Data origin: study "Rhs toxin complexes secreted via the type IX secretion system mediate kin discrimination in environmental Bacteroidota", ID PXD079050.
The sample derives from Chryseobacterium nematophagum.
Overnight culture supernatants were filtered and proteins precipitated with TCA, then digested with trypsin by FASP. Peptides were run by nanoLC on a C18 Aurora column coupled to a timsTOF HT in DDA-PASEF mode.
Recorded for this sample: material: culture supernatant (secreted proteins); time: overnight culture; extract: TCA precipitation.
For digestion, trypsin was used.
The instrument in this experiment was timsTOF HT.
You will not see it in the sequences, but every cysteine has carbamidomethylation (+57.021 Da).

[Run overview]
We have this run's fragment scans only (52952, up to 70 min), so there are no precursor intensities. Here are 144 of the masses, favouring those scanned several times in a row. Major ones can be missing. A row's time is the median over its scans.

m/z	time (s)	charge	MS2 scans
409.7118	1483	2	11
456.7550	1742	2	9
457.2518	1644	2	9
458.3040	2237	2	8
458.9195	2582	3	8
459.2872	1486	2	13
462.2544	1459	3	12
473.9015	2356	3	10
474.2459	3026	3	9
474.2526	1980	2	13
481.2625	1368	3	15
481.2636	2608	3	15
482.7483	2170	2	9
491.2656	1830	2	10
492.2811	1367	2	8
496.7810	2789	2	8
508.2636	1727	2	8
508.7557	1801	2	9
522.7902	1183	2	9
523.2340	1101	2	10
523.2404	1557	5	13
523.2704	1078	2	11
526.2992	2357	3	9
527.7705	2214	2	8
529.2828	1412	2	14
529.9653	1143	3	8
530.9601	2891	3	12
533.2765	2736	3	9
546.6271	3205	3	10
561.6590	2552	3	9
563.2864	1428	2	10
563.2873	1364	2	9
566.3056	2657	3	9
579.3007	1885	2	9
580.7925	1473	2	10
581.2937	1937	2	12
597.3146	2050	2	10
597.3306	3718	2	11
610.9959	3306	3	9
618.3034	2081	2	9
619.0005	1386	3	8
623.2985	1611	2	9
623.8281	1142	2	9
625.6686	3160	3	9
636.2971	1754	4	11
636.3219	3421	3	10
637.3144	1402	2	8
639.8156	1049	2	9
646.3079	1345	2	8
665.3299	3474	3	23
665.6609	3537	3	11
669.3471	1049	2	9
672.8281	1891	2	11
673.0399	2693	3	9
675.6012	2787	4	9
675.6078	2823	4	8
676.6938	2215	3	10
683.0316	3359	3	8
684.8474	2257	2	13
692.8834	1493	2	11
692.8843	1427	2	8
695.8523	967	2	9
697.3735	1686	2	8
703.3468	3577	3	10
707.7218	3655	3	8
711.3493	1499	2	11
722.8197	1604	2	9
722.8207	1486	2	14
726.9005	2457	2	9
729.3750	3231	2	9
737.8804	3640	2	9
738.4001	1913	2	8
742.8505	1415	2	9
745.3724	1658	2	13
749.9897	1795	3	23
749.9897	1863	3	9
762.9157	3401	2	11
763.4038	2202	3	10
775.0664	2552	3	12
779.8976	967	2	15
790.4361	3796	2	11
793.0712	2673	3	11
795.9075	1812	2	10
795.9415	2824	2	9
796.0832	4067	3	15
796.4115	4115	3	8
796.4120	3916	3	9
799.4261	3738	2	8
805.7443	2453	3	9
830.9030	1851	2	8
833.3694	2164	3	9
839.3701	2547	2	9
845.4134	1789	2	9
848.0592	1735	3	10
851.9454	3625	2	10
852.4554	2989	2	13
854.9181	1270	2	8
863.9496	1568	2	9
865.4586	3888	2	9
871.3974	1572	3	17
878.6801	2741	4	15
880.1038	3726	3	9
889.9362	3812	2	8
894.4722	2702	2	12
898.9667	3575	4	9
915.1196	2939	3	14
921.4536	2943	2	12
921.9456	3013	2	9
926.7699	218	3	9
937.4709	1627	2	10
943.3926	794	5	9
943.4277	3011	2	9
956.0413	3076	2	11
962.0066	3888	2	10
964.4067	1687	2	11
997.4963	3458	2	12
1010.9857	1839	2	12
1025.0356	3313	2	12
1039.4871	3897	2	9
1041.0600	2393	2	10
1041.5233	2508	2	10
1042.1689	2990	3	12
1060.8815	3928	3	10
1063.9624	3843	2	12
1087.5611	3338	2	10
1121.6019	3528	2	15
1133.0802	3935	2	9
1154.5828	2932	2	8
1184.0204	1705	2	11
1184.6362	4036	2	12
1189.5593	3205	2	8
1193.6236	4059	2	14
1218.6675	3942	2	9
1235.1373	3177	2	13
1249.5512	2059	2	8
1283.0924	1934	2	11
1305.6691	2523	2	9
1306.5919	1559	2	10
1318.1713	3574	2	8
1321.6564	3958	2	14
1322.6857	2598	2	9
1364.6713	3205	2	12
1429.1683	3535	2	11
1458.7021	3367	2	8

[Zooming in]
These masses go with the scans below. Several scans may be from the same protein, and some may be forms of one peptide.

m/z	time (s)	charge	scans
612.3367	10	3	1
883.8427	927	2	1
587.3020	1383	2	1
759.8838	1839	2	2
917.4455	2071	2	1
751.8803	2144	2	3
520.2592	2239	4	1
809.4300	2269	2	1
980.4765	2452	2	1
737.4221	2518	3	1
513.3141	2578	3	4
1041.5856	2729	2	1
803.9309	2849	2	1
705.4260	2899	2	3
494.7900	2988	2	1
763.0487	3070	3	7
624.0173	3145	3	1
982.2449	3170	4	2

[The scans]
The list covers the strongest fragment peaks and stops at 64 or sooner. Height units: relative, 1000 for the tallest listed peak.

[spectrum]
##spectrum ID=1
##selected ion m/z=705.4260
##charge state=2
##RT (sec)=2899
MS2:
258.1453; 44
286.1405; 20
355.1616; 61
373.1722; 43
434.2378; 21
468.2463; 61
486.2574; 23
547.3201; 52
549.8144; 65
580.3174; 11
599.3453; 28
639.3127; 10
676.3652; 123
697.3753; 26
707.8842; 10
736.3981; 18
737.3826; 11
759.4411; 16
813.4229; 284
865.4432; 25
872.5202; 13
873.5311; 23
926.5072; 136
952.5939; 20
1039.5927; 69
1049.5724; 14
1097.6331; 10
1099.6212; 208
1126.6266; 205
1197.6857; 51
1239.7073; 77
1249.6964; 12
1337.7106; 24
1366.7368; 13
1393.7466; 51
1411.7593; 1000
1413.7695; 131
Likeliest peptide: LVVPEINANVLTK [highly likely, 90%]
From: Aspartate-semialdehyde dehydrogenase (asd, A0A3M7LE45)
Fragment annotation: y10++ (549.8144) | y11++ (599.3453) | y7 (759.4411) | y8 (872.5202) | y11 (1197.6857)

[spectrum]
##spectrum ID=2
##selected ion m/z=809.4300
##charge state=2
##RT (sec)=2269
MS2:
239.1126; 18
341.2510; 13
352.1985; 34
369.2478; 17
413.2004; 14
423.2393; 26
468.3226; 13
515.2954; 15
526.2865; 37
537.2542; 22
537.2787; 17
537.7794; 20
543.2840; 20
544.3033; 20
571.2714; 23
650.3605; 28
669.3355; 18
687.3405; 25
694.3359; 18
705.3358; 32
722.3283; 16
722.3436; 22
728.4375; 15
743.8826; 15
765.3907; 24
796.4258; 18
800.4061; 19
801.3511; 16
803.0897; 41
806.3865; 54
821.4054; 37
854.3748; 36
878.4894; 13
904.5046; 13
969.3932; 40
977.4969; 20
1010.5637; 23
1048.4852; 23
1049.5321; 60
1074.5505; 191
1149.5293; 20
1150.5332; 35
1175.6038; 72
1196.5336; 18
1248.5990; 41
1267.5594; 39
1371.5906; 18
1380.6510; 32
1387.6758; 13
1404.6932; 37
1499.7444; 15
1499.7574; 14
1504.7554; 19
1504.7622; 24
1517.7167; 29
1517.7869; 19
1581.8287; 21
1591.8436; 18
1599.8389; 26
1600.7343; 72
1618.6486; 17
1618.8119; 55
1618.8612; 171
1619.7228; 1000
Likeliest peptide: ILSETPGVVVM[+15.9949]DDVK [highly likely, 90%]
From: Aspartate-semialdehyde dehydrogenase (asd, A0A3M7LE45)
Fragment annotation: b5-H2O (526.2865) | y10++ (537.7794) | b5 (544.3033) | y13-H2O++ (687.3405) | y6 (722.3436) | y14-H2O++ (743.8826) | p-H2O++ (800.4061) | y7 (821.4054) | b9-H2O (878.4894) | y9 (977.4969) | y10 (1074.5505) | y11 (1175.6038) | y14 (1504.7554)
Probably mixed in: THIANLDWMSSDTK (2+, m/z 809.88): b2 (239.1126) | b3 (352.1985) | y5 (537.2542) | b5 (537.2787) | b6 (650.3605) | b7 (765.3907) | y7 (854.3748) | y8 (969.3932) | y10 (1196.5336) | y11 (1267.5594) | y12 (1380.6510) | y13 (1517.7167)

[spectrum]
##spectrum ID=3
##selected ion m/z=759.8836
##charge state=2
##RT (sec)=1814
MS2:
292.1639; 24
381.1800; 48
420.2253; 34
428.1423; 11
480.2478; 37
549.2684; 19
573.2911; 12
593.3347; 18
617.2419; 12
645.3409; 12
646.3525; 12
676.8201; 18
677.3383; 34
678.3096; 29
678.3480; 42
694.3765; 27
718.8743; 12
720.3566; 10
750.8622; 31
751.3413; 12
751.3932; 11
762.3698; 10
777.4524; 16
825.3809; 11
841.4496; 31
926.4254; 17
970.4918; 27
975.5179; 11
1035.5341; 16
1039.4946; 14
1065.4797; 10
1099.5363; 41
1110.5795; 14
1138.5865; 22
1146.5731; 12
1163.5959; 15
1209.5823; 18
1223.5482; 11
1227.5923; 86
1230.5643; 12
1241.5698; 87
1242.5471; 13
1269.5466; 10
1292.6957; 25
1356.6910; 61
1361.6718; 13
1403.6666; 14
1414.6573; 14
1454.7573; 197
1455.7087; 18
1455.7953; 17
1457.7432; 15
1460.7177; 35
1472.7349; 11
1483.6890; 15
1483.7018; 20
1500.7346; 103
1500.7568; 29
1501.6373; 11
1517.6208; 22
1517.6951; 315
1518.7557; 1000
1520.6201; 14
Likeliest peptide: YKQEEFTIVSM[+15.9949]K [almost certain, 99%]
From: Aspartate-semialdehyde dehydrogenase (asd, A0A3M7LE45)
Fragment annotation: b2 (292.1639) | y3 (381.1800) | b3 (420.2253) | y4 (480.2478) | b4 (549.2684) | y5 (593.3347) | y11-CH4SO++ (646.3525) | b5 (678.3096) | y11++ (678.3480) | y6 (694.3765) | y7-CH4SO (777.4524) | b6 (825.3809) | y7 (841.4496) | b7 (926.4254) | y8 (970.4918) | y9-CH4SO (1035.5341) | y9 (1099.5363) | a9 (1110.5795) | b9 (1138.5865) | y10-CH4SO (1163.5959) | y10-H2O (1209.5823) | y10 (1227.5923) | p (1518.7557)

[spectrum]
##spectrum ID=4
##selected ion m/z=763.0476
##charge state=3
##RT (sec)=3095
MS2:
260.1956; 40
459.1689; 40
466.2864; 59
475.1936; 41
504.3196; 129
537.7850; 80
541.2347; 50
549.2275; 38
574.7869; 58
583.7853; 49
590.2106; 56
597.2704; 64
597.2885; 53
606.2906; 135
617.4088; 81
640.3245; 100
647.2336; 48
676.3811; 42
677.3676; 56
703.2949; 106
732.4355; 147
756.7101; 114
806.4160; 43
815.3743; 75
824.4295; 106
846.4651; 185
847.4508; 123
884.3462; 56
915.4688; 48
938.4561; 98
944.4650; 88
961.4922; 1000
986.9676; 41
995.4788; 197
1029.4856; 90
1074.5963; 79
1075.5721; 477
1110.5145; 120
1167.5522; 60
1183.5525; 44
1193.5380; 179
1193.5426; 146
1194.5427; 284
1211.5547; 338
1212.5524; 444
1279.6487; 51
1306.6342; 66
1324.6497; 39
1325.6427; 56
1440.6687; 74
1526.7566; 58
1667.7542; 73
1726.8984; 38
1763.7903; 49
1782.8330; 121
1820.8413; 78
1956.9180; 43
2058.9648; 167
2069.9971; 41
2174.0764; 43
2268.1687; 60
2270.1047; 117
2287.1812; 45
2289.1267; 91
Likeliest peptide: no confident match

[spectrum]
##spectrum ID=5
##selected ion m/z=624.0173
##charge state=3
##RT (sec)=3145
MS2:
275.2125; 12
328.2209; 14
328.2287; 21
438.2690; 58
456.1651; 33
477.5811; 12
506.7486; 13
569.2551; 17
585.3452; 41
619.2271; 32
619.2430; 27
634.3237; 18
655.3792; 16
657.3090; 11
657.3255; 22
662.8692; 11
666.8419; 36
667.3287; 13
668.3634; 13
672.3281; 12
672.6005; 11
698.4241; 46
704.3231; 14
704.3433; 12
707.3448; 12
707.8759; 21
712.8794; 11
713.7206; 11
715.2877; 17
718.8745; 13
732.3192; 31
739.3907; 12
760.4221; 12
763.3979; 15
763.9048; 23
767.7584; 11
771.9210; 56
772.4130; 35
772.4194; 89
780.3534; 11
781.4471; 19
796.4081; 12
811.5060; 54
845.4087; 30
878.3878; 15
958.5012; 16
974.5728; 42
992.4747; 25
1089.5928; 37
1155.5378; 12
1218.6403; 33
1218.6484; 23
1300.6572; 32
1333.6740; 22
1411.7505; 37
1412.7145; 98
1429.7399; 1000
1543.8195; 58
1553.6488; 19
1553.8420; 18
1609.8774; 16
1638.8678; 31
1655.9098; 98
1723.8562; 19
Likeliest peptide: TILLPNEDYILFYKK [almost certain, 99%]
From: Uncharacterized protein (D1632_00280, A0A3M7LEX2)
Fragment annotation: y2 (275.2125) | b3 (328.2209) | y3 (438.2690) | y4 (585.3452) | y10++ (666.8419) | y5 (698.4241) | internal PNEDYI (732.3192) | y12-NH3++ (763.3979) | y12-NH3++ M+1 (763.9048) | y12++ (771.9210) | y12++ M+1 (772.4194) | b7 (781.4471) | y6 (811.5060) | y7 (974.5728) | y8 (1089.5928) | y9 (1218.6403) | y11-H2O (1411.7505) | y11-NH3 (1412.7145) | y11 (1429.7399) | y13-NH3 (1638.8678) | y13 (1655.9098)

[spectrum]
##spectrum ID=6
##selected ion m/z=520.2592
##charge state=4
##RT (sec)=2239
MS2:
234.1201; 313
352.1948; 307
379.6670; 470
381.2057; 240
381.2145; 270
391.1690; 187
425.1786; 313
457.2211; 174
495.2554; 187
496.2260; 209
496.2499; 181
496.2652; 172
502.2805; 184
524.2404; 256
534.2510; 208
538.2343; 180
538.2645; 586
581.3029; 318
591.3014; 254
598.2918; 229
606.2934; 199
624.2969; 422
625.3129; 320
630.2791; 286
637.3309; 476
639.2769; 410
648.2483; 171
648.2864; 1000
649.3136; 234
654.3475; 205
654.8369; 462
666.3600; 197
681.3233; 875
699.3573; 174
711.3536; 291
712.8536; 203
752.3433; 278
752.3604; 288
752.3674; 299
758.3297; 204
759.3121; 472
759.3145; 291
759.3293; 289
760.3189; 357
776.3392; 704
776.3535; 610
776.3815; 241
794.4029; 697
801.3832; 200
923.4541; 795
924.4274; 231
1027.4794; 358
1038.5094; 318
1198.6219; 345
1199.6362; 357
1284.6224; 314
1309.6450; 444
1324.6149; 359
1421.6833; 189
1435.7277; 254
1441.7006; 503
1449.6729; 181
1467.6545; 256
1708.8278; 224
Likeliest peptide: LTHEGVDQFKELGENFSK [almost certain, 99%]
From: SRPBCC domain-containing protein (D1632_08890, A0A3M7LAE9)
Fragment annotation: b3 (352.1948) | y3 (381.2145) | internal THEG (425.1786) | y4 (495.2554) | b5 (538.2645) | y10-NH3++ (591.3014) | y5-H2O (606.2934) | y5 (624.2969) | b6 (637.3309) | y11-H2O++ (654.8369) | y6 (681.3233) | b12++ (699.3573) | b7 (752.3604) | y7-H2O (776.3815) | y7 (794.4029) | y8 (923.4541) | b9 (1027.4794) | y10 (1198.6219) | b11 (1284.6224) | y11-NH3 (1309.6450) | y12 (1441.7006) | y15-H2O (1708.8278)

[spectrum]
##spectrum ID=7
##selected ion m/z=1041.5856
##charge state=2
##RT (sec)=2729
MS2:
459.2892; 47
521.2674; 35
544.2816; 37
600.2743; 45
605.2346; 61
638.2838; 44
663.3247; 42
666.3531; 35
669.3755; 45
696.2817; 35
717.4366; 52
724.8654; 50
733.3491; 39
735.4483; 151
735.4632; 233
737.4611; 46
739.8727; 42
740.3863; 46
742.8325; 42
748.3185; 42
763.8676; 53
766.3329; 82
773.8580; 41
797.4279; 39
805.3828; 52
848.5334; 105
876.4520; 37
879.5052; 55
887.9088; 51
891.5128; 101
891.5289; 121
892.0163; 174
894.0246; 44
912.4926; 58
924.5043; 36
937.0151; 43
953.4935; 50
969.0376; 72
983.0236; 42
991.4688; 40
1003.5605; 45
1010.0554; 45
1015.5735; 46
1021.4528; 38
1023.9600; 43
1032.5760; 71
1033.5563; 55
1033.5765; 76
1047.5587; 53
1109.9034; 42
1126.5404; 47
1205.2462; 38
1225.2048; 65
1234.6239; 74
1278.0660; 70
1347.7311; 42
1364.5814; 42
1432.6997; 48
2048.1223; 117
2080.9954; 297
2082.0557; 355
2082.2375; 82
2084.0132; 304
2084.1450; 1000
Likeliest peptide: YHHQAEILEIIPQHILK [more likely than not, 75%] or YHHQAEIIEIIPQHILK [less likely, 15%]
Leucine and isoleucine cannot be told apart here.
From: SRPBCC domain-containing protein (D1632_08890, A0A3M7LAE9)
Fragment annotation under the best match: y6 (735.4483) | b6-H2O (748.3185) | b6 (766.3329) | y7 (848.5334) | y15++ (891.5128) | y15++ M+1 (892.0163) | p-H2O++ (1032.5760) | b10 (1234.6239) | b11 (1347.7311)

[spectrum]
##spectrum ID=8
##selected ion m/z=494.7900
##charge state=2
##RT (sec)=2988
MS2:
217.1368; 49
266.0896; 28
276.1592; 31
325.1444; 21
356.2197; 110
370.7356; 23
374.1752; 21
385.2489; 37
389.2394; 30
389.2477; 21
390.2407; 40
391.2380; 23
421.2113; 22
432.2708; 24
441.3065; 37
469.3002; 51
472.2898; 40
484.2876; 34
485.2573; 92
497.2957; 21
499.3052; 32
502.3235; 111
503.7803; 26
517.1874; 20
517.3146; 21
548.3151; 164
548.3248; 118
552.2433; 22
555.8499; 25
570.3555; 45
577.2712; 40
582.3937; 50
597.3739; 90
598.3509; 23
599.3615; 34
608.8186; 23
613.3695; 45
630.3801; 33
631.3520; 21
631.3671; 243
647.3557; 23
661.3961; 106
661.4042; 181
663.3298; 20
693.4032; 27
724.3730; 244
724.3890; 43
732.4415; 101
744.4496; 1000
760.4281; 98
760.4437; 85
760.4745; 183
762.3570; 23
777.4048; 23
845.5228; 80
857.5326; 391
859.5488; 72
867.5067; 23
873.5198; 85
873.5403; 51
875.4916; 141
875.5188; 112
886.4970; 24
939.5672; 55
Likeliest peptide: MILELLEK [almost certain, 99%]
From: Type III effector (D1632_13980, A0A3M7L9J4)
Fragment annotation: a2 (217.1368) | internal ILE (356.2197) | y3 (389.2394) | internal ILEL (469.3002) | internal ELLE (485.2573) | y4 (502.3235) | y5 (631.3671) | y6 (744.4496) | y7 (857.5326)

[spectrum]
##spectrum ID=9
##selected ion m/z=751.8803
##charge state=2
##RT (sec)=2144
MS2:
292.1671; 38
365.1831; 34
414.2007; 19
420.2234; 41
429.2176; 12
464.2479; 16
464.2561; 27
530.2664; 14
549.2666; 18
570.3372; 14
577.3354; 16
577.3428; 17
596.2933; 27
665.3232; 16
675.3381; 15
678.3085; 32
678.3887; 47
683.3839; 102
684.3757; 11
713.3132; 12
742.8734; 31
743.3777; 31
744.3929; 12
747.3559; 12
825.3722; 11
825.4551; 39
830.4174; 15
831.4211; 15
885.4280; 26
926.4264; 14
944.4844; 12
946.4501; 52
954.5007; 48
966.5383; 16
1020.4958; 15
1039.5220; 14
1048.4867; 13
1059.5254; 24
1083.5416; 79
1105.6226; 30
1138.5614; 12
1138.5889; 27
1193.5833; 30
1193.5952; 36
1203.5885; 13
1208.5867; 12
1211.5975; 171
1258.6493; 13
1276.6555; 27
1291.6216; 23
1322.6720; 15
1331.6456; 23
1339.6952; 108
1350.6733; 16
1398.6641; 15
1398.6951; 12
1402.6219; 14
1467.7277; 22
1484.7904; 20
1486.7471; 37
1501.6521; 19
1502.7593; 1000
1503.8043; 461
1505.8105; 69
Against scan 3, this peptide measures about 16.01 Da lighter. Shared peaks include scan 3's b2, b3, b4, b5, b6, b7 and b9. Shifted by that mass: scan 3's y3 to 365.1831, y5 to 577.3354, y7 to 825.4551, y8 to 954.5007, y9 to 1083.5416.
Likeliest peptide: YKQEEFTIVSMK [almost certain, 99%]
From: Aspartate-semialdehyde dehydrogenase (asd, A0A3M7LE45)
Fragment annotation: b2 (292.1671) | y3 (365.1831) | b3 (420.2234) | y4 (464.2561) | b4 (549.2666) | y5 (577.3354) | b5 (678.3085) | y6 (678.3887) | p-H2O++ (742.8734) | p-NH3++ (743.3777) | b6 (825.3722) | y7 (825.4551) | b7 (926.4264) | y8 (954.5007) | b8 (1039.5220) | y9 (1083.5416) | b9 (1138.5889) | y10-H2O (1193.5833) | b10-NH3 (1208.5867) | y10 (1211.5975) | y11-NH3 (1322.6720) | y11 (1339.6952) | p (1502.7593)

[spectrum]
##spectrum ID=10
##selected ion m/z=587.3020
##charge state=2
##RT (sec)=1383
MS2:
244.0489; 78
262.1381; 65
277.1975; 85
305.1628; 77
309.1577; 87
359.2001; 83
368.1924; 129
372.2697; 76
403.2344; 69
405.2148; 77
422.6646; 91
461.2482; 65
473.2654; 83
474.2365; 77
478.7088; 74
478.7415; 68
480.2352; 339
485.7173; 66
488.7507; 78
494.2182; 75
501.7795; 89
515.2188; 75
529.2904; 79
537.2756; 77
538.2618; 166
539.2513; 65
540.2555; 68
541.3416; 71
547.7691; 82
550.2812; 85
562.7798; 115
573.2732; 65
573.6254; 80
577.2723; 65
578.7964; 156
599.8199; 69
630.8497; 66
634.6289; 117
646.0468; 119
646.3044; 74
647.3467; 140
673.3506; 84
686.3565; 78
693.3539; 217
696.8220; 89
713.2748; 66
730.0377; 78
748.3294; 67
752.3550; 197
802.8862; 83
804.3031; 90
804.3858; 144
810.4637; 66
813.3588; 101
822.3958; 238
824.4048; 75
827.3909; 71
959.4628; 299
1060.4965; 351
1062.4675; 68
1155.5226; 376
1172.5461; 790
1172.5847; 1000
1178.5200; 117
Against scan 6, the neutral mass is about 904.42 Da lighter. Recurring here: scan 6's b5 and b7. Moved by the same mass: that scan's y12 to 537.2756 (y4 here).
Likeliest peptide: LTHEGVDQFK [almost certain, 99%]
From: SRPBCC domain-containing protein (D1632_08890, A0A3M7LAE9)
Fragment annotation: y3-NH3 (405.2148) | y8++ (480.2352) | y4 (537.2756) | b5 (538.2618) | p-NH3++ (578.7964) | y6 (693.3539) | b7 (752.3550) | y7-H2O (804.3858) | y7 (822.3958) | y8 (959.4628) | y9 (1060.4965)

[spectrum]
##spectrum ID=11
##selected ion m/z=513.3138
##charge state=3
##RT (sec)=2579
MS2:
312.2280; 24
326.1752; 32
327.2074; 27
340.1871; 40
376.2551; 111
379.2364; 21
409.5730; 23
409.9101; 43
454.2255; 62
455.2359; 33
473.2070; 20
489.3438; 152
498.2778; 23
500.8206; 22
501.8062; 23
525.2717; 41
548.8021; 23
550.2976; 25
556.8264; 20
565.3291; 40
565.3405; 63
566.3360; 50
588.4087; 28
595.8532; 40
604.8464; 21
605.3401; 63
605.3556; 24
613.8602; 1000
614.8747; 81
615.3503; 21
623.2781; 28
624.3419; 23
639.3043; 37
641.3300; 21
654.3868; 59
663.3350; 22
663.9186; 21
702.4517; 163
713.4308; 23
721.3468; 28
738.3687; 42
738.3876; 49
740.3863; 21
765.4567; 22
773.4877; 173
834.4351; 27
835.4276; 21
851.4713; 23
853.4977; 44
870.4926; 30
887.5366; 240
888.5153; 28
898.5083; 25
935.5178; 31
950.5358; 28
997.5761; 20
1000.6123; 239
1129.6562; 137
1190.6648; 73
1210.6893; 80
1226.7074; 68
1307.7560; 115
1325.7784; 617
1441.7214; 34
Compared with scan 1, this peptide measures about 128.08 Da heavier. Shifted by that mass, divided by the ion's charge: that scan's y7 to 887.5366 (y8 here), y8 to 1000.6123 (y9 here), y10++ to 613.8602 (y11++ here), y11 to 1325.7784 (y12 here).
Likeliest peptide: LVVPEINANVLTKK [almost certain, 99%]
From: Aspartate-semialdehyde dehydrogenase (asd, A0A3M7LE45)
Fragment annotation: b3 (312.2280) | internal PEI (340.1871) | y3 (376.2551) | y11+++ (409.5730) | y4 (489.3438) | y10-NH3++ (556.8264) | y10++ (565.3291) | y5 (588.4087) | y11-H2O++ (604.8464) | y11-NH3++ (605.3401) | y11++ (613.8602) | y12-H2O++ (654.3868) | y6 (702.4517) | b7 (765.4567) | y7 (773.4877) | y8-NH3 (870.4926) | y8 (887.5366) | b9 (950.5358) | y9 (1000.6123) | y10 (1129.6562) | y11 (1226.7074) | y12-H2O (1307.7560) | y12 (1325.7784)

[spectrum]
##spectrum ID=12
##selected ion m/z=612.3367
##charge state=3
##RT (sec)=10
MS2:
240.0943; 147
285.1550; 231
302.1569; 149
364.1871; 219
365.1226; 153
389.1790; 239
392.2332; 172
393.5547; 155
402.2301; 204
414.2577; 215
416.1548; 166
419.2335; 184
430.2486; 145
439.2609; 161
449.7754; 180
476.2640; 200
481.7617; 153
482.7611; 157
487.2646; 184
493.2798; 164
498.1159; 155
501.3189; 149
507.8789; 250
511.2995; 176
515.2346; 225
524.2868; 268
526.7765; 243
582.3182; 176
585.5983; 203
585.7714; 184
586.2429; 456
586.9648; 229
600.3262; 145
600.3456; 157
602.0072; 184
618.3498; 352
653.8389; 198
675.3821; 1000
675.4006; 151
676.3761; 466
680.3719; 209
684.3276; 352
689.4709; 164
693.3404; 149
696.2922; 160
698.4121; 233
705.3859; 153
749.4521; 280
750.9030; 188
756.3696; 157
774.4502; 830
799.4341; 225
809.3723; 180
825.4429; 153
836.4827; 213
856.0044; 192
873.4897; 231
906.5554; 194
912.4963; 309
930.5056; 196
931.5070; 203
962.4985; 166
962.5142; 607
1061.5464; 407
Likeliest peptide: MKVAVVGSTGMVGQVMLK [highly likely, 90%]
From: Aspartate-semialdehyde dehydrogenase (asd, A0A3M7LE45)
Fragment annotation: internal VGQ (285.1550) | b4 (430.2486) | y9++ (481.7617) | b5-H2O (511.2995) | b13-H2O++ (600.3262) | y13++ (653.8389) | y6 (675.3821) | y7 (774.4502) | b9 (873.4897) | b10-H2O (912.4963) | b10 (930.5056) | b10 M+1 (931.5070) | y9 (962.5142) | b11 (1061.5464)

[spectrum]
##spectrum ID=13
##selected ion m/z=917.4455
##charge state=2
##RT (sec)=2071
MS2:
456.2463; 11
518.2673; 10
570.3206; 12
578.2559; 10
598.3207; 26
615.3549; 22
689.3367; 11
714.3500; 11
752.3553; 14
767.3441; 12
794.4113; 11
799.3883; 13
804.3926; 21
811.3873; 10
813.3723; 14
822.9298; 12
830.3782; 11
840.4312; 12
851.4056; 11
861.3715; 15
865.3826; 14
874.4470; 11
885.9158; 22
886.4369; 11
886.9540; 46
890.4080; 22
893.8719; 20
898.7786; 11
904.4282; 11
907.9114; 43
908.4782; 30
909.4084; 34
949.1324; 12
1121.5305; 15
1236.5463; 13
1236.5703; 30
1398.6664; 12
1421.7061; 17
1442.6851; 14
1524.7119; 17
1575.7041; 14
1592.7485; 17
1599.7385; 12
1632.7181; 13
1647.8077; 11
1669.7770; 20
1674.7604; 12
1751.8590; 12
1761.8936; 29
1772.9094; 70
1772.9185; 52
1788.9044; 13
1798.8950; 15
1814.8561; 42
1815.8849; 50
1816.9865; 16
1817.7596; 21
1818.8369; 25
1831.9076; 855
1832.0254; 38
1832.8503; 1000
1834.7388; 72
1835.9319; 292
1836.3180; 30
Likeliest peptide: none found

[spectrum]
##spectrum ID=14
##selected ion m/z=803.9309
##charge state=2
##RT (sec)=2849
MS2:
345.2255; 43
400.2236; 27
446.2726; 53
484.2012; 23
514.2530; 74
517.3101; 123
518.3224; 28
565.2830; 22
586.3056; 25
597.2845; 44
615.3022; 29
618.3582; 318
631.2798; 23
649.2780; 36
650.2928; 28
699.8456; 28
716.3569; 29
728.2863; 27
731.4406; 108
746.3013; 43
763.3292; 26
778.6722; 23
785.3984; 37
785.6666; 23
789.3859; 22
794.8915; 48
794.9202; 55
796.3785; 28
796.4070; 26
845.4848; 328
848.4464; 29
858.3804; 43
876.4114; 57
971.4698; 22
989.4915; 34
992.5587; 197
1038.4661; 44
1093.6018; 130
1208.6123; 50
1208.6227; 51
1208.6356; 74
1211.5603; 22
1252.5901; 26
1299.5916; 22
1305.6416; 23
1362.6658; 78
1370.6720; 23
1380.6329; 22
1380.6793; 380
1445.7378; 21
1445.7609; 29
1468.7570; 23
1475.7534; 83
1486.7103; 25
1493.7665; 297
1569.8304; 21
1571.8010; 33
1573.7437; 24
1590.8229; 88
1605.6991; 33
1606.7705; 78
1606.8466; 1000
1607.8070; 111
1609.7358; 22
Likeliest peptide: ILGDDTFNLTATAVR [almost certain, 99%]
From: Aspartate-semialdehyde dehydrogenase (asd, A0A3M7LE45)
Fragment annotation: y3 (345.2255) | y4 (446.2726) | b5 (514.2530) | y5 (517.3101) | b6-H2O (597.2845) | b6 (615.3022) | y6 (618.3582) | y7 (731.4406) | p-H2O++ (794.9202) | y8 (845.4848) | b8 (876.4114) | b9 (989.4915) | y9 (992.5587) | y10 (1093.6018) | y11 (1208.6227) | y12-H2O (1305.6416) | y13-H2O (1362.6658) | y13 (1380.6793) | y14-H2O (1475.7534) | y14 (1493.7665) | p (1606.8466)

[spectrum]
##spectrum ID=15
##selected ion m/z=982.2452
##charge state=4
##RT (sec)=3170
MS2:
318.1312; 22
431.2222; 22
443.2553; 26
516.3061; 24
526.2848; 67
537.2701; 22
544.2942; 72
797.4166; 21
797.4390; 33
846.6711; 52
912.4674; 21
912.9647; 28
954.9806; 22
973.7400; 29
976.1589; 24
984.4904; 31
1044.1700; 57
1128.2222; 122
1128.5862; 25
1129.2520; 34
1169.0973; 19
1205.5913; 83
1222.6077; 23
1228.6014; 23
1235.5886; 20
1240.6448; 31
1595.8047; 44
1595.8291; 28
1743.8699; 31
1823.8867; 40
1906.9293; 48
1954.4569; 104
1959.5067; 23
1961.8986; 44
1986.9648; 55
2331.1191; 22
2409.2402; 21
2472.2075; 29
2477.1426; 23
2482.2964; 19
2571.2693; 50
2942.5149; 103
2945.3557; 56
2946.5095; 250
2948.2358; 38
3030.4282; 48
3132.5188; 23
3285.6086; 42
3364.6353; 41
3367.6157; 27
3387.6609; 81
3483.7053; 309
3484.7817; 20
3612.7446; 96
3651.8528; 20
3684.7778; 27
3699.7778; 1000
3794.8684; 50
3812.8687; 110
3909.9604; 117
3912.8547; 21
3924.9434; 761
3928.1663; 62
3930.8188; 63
Against scan 2, the neutral mass is about 2308.11 Da heavier. The peaks in common include scan 2's b5. Moved by the same mass: that scan's y6 to 3030.4282 (y26 here), y9 to 3285.6086 (y29 here), y11 to 3483.7053 (y31 here), y14 to 3812.8687 (y34 here).
Likeliest peptide: ILSETPGVVVMDDVKNNQYPMPLYSEGKDEVFVGR [highly likely, 90%]
From: Aspartate-semialdehyde dehydrogenase (asd, A0A3M7LE45)
Fragment annotation: internal SET (318.1312) | b4 (443.2553) | a5 (516.3061) | b5-H2O (526.2848) | b5 (544.2942) | b8 (797.4390) | y16++ (912.4674) | y16++ M+1 (912.9647) | y30+++ (1128.2222) | y11-NH3 (1205.5913) | y11 (1222.6077) | y14 (1595.8047) | y16 (1823.8867) | y34++ (1906.9293) | y17 (1986.9648) | b21 (2331.1191) | y26 (3030.4282) | y29 (3285.6086) | y30-H2O (3364.6353) | y31 (3483.7053) | y32 (3612.7446) | y33 (3699.7778) | y34-H2O (3794.8684) | y34 (3812.8687)

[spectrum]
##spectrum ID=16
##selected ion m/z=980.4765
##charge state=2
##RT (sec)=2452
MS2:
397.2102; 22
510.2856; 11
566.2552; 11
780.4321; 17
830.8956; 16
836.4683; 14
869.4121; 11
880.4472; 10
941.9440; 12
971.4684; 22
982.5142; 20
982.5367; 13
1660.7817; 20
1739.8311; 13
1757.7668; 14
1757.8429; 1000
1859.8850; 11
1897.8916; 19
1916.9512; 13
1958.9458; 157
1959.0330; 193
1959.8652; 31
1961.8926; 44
Likeliest peptide: unknown

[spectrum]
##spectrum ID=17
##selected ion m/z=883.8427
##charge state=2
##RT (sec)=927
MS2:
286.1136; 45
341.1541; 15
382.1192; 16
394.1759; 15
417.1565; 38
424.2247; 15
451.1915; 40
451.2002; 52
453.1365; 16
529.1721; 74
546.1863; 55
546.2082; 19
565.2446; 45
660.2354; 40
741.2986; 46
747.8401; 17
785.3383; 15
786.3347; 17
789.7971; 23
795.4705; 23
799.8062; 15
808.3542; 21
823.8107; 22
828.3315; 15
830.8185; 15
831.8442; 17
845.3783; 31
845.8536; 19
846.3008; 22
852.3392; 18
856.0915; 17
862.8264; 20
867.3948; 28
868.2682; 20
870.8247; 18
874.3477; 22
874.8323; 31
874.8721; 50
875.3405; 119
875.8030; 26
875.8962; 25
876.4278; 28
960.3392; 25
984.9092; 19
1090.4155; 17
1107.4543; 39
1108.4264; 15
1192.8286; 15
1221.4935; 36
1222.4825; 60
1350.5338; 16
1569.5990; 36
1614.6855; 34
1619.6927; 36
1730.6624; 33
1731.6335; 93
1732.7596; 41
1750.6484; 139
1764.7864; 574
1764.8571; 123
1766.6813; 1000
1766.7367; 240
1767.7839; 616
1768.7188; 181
Likeliest peptide: NGNMENGENQNNGSCK [almost certain, 99%]
From: Type III effector (D1632_13980, A0A3M7L9J4)
Fragment annotation: b3 (286.1136) | y3 (394.1759) | b4 (417.1565) | y4 (451.2002) | b5-NH3 (529.1721) | b5 (546.2082) | y5 (565.2446) | b6 (660.2354) | y13++ (741.2986) | y14-NH3++ (789.7971) | b8 (846.3008) | p-H2O++ (874.8323) | p-NH3++ (875.3405) | b9 (960.3392) | y10-NH3 (1090.4155) | y10 (1107.4543) | y11 (1221.4935) | y12 (1350.5338) | p (1766.6813)

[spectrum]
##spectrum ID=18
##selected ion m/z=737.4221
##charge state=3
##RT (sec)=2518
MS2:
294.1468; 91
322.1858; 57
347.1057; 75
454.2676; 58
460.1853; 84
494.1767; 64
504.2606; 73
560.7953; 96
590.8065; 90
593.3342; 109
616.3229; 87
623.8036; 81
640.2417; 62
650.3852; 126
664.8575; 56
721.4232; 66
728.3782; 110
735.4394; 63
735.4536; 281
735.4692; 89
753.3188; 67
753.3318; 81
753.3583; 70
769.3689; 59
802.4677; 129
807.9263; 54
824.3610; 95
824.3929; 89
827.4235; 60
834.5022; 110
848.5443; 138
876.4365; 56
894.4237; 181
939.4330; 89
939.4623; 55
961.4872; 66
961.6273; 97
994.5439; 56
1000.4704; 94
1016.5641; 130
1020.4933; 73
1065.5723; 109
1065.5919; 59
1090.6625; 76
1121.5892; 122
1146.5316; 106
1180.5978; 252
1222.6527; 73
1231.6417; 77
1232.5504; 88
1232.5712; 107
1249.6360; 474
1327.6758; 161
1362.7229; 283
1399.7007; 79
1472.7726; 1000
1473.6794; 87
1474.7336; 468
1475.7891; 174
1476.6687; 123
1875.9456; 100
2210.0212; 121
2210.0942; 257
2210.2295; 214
Likeliest peptide: KYHHQAEILEIIPQHILK [highly likely, 90%]
From: SRPBCC domain-containing protein (D1632_08890, A0A3M7LAE9)
Fragment annotation: b8++ (504.2606) | b9++ (560.7953) | b10-H2O++ (616.3229) | y6 (735.4536) | y7 (848.5443) | b7 (894.4237) | y8 (961.6273) | y9 (1090.6625) | b10-H2O (1231.6417) | b10 (1249.6360) | b11 (1362.7229) | b12 (1475.7891)

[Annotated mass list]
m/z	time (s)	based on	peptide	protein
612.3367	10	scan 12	MKVAVVGSTGMVGQVMLK	asd
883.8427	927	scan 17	NGNMENGENQNNGSCK	Type III effector (A0A3M7L9J4)
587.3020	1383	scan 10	LTHEGVDQFK	SRPBCC domain-containing protein (A0A3M7LAE9)
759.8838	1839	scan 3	YKQEEFTIVSM[+15.9949]K	asd
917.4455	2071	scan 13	no label	-
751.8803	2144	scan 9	YKQEEFTIVSMK	asd
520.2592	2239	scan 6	LTHEGVDQFKELGENFSK	SRPBCC domain-containing protein (A0A3M7LAE9)
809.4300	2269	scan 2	ILSETPGVVVM[+15.9949]DDVK	asd
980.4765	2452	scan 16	no label	-
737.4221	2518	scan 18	KYHHQAEILEIIPQHILK	SRPBCC domain-containing protein (A0A3M7LAE9)
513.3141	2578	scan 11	LVVPEINANVLTKK	asd
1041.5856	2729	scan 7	YHHQAEILEIIPQHILK (I or L uncertain)	SRPBCC domain-containing protein (A0A3M7LAE9)
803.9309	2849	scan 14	ILGDDTFNLTATAVR	asd
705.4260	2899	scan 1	LVVPEINANVLTK	asd
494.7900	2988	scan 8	MILELLEK	Type III effector (A0A3M7L9J4)
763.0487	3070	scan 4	no label	-
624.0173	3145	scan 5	TILLPNEDYILFYKK	Uncharacterized protein (A0A3M7LEX2)
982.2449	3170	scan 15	ILSETPGVVVMDDVKNNQYPMPLYSEGKDEVFVGR	asd

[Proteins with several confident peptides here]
- Scans 1, 2, 3, 9, 11, 12, 14 and 15: 7 peptides of Aspartate-semialdehyde dehydrogenase (asd, A0A3M7LE45). These scans cover residues 1-18, 45-56, 104-117, 214-228 and 255-289 of its 330 residues.
- Scans 6, 7, 10 and 18: 4 peptides of SRPBCC domain-containing protein (D1632_08890, A0A3M7LAE9). These scans cover residues 55-72 and 102-119 of its 140 residues.
- Scans 8 and 17: 2 peptides of Type III effector (D1632_13980, A0A3M7L9J4). These scans cover residues 1-8 and 35-50 of its 110 residues.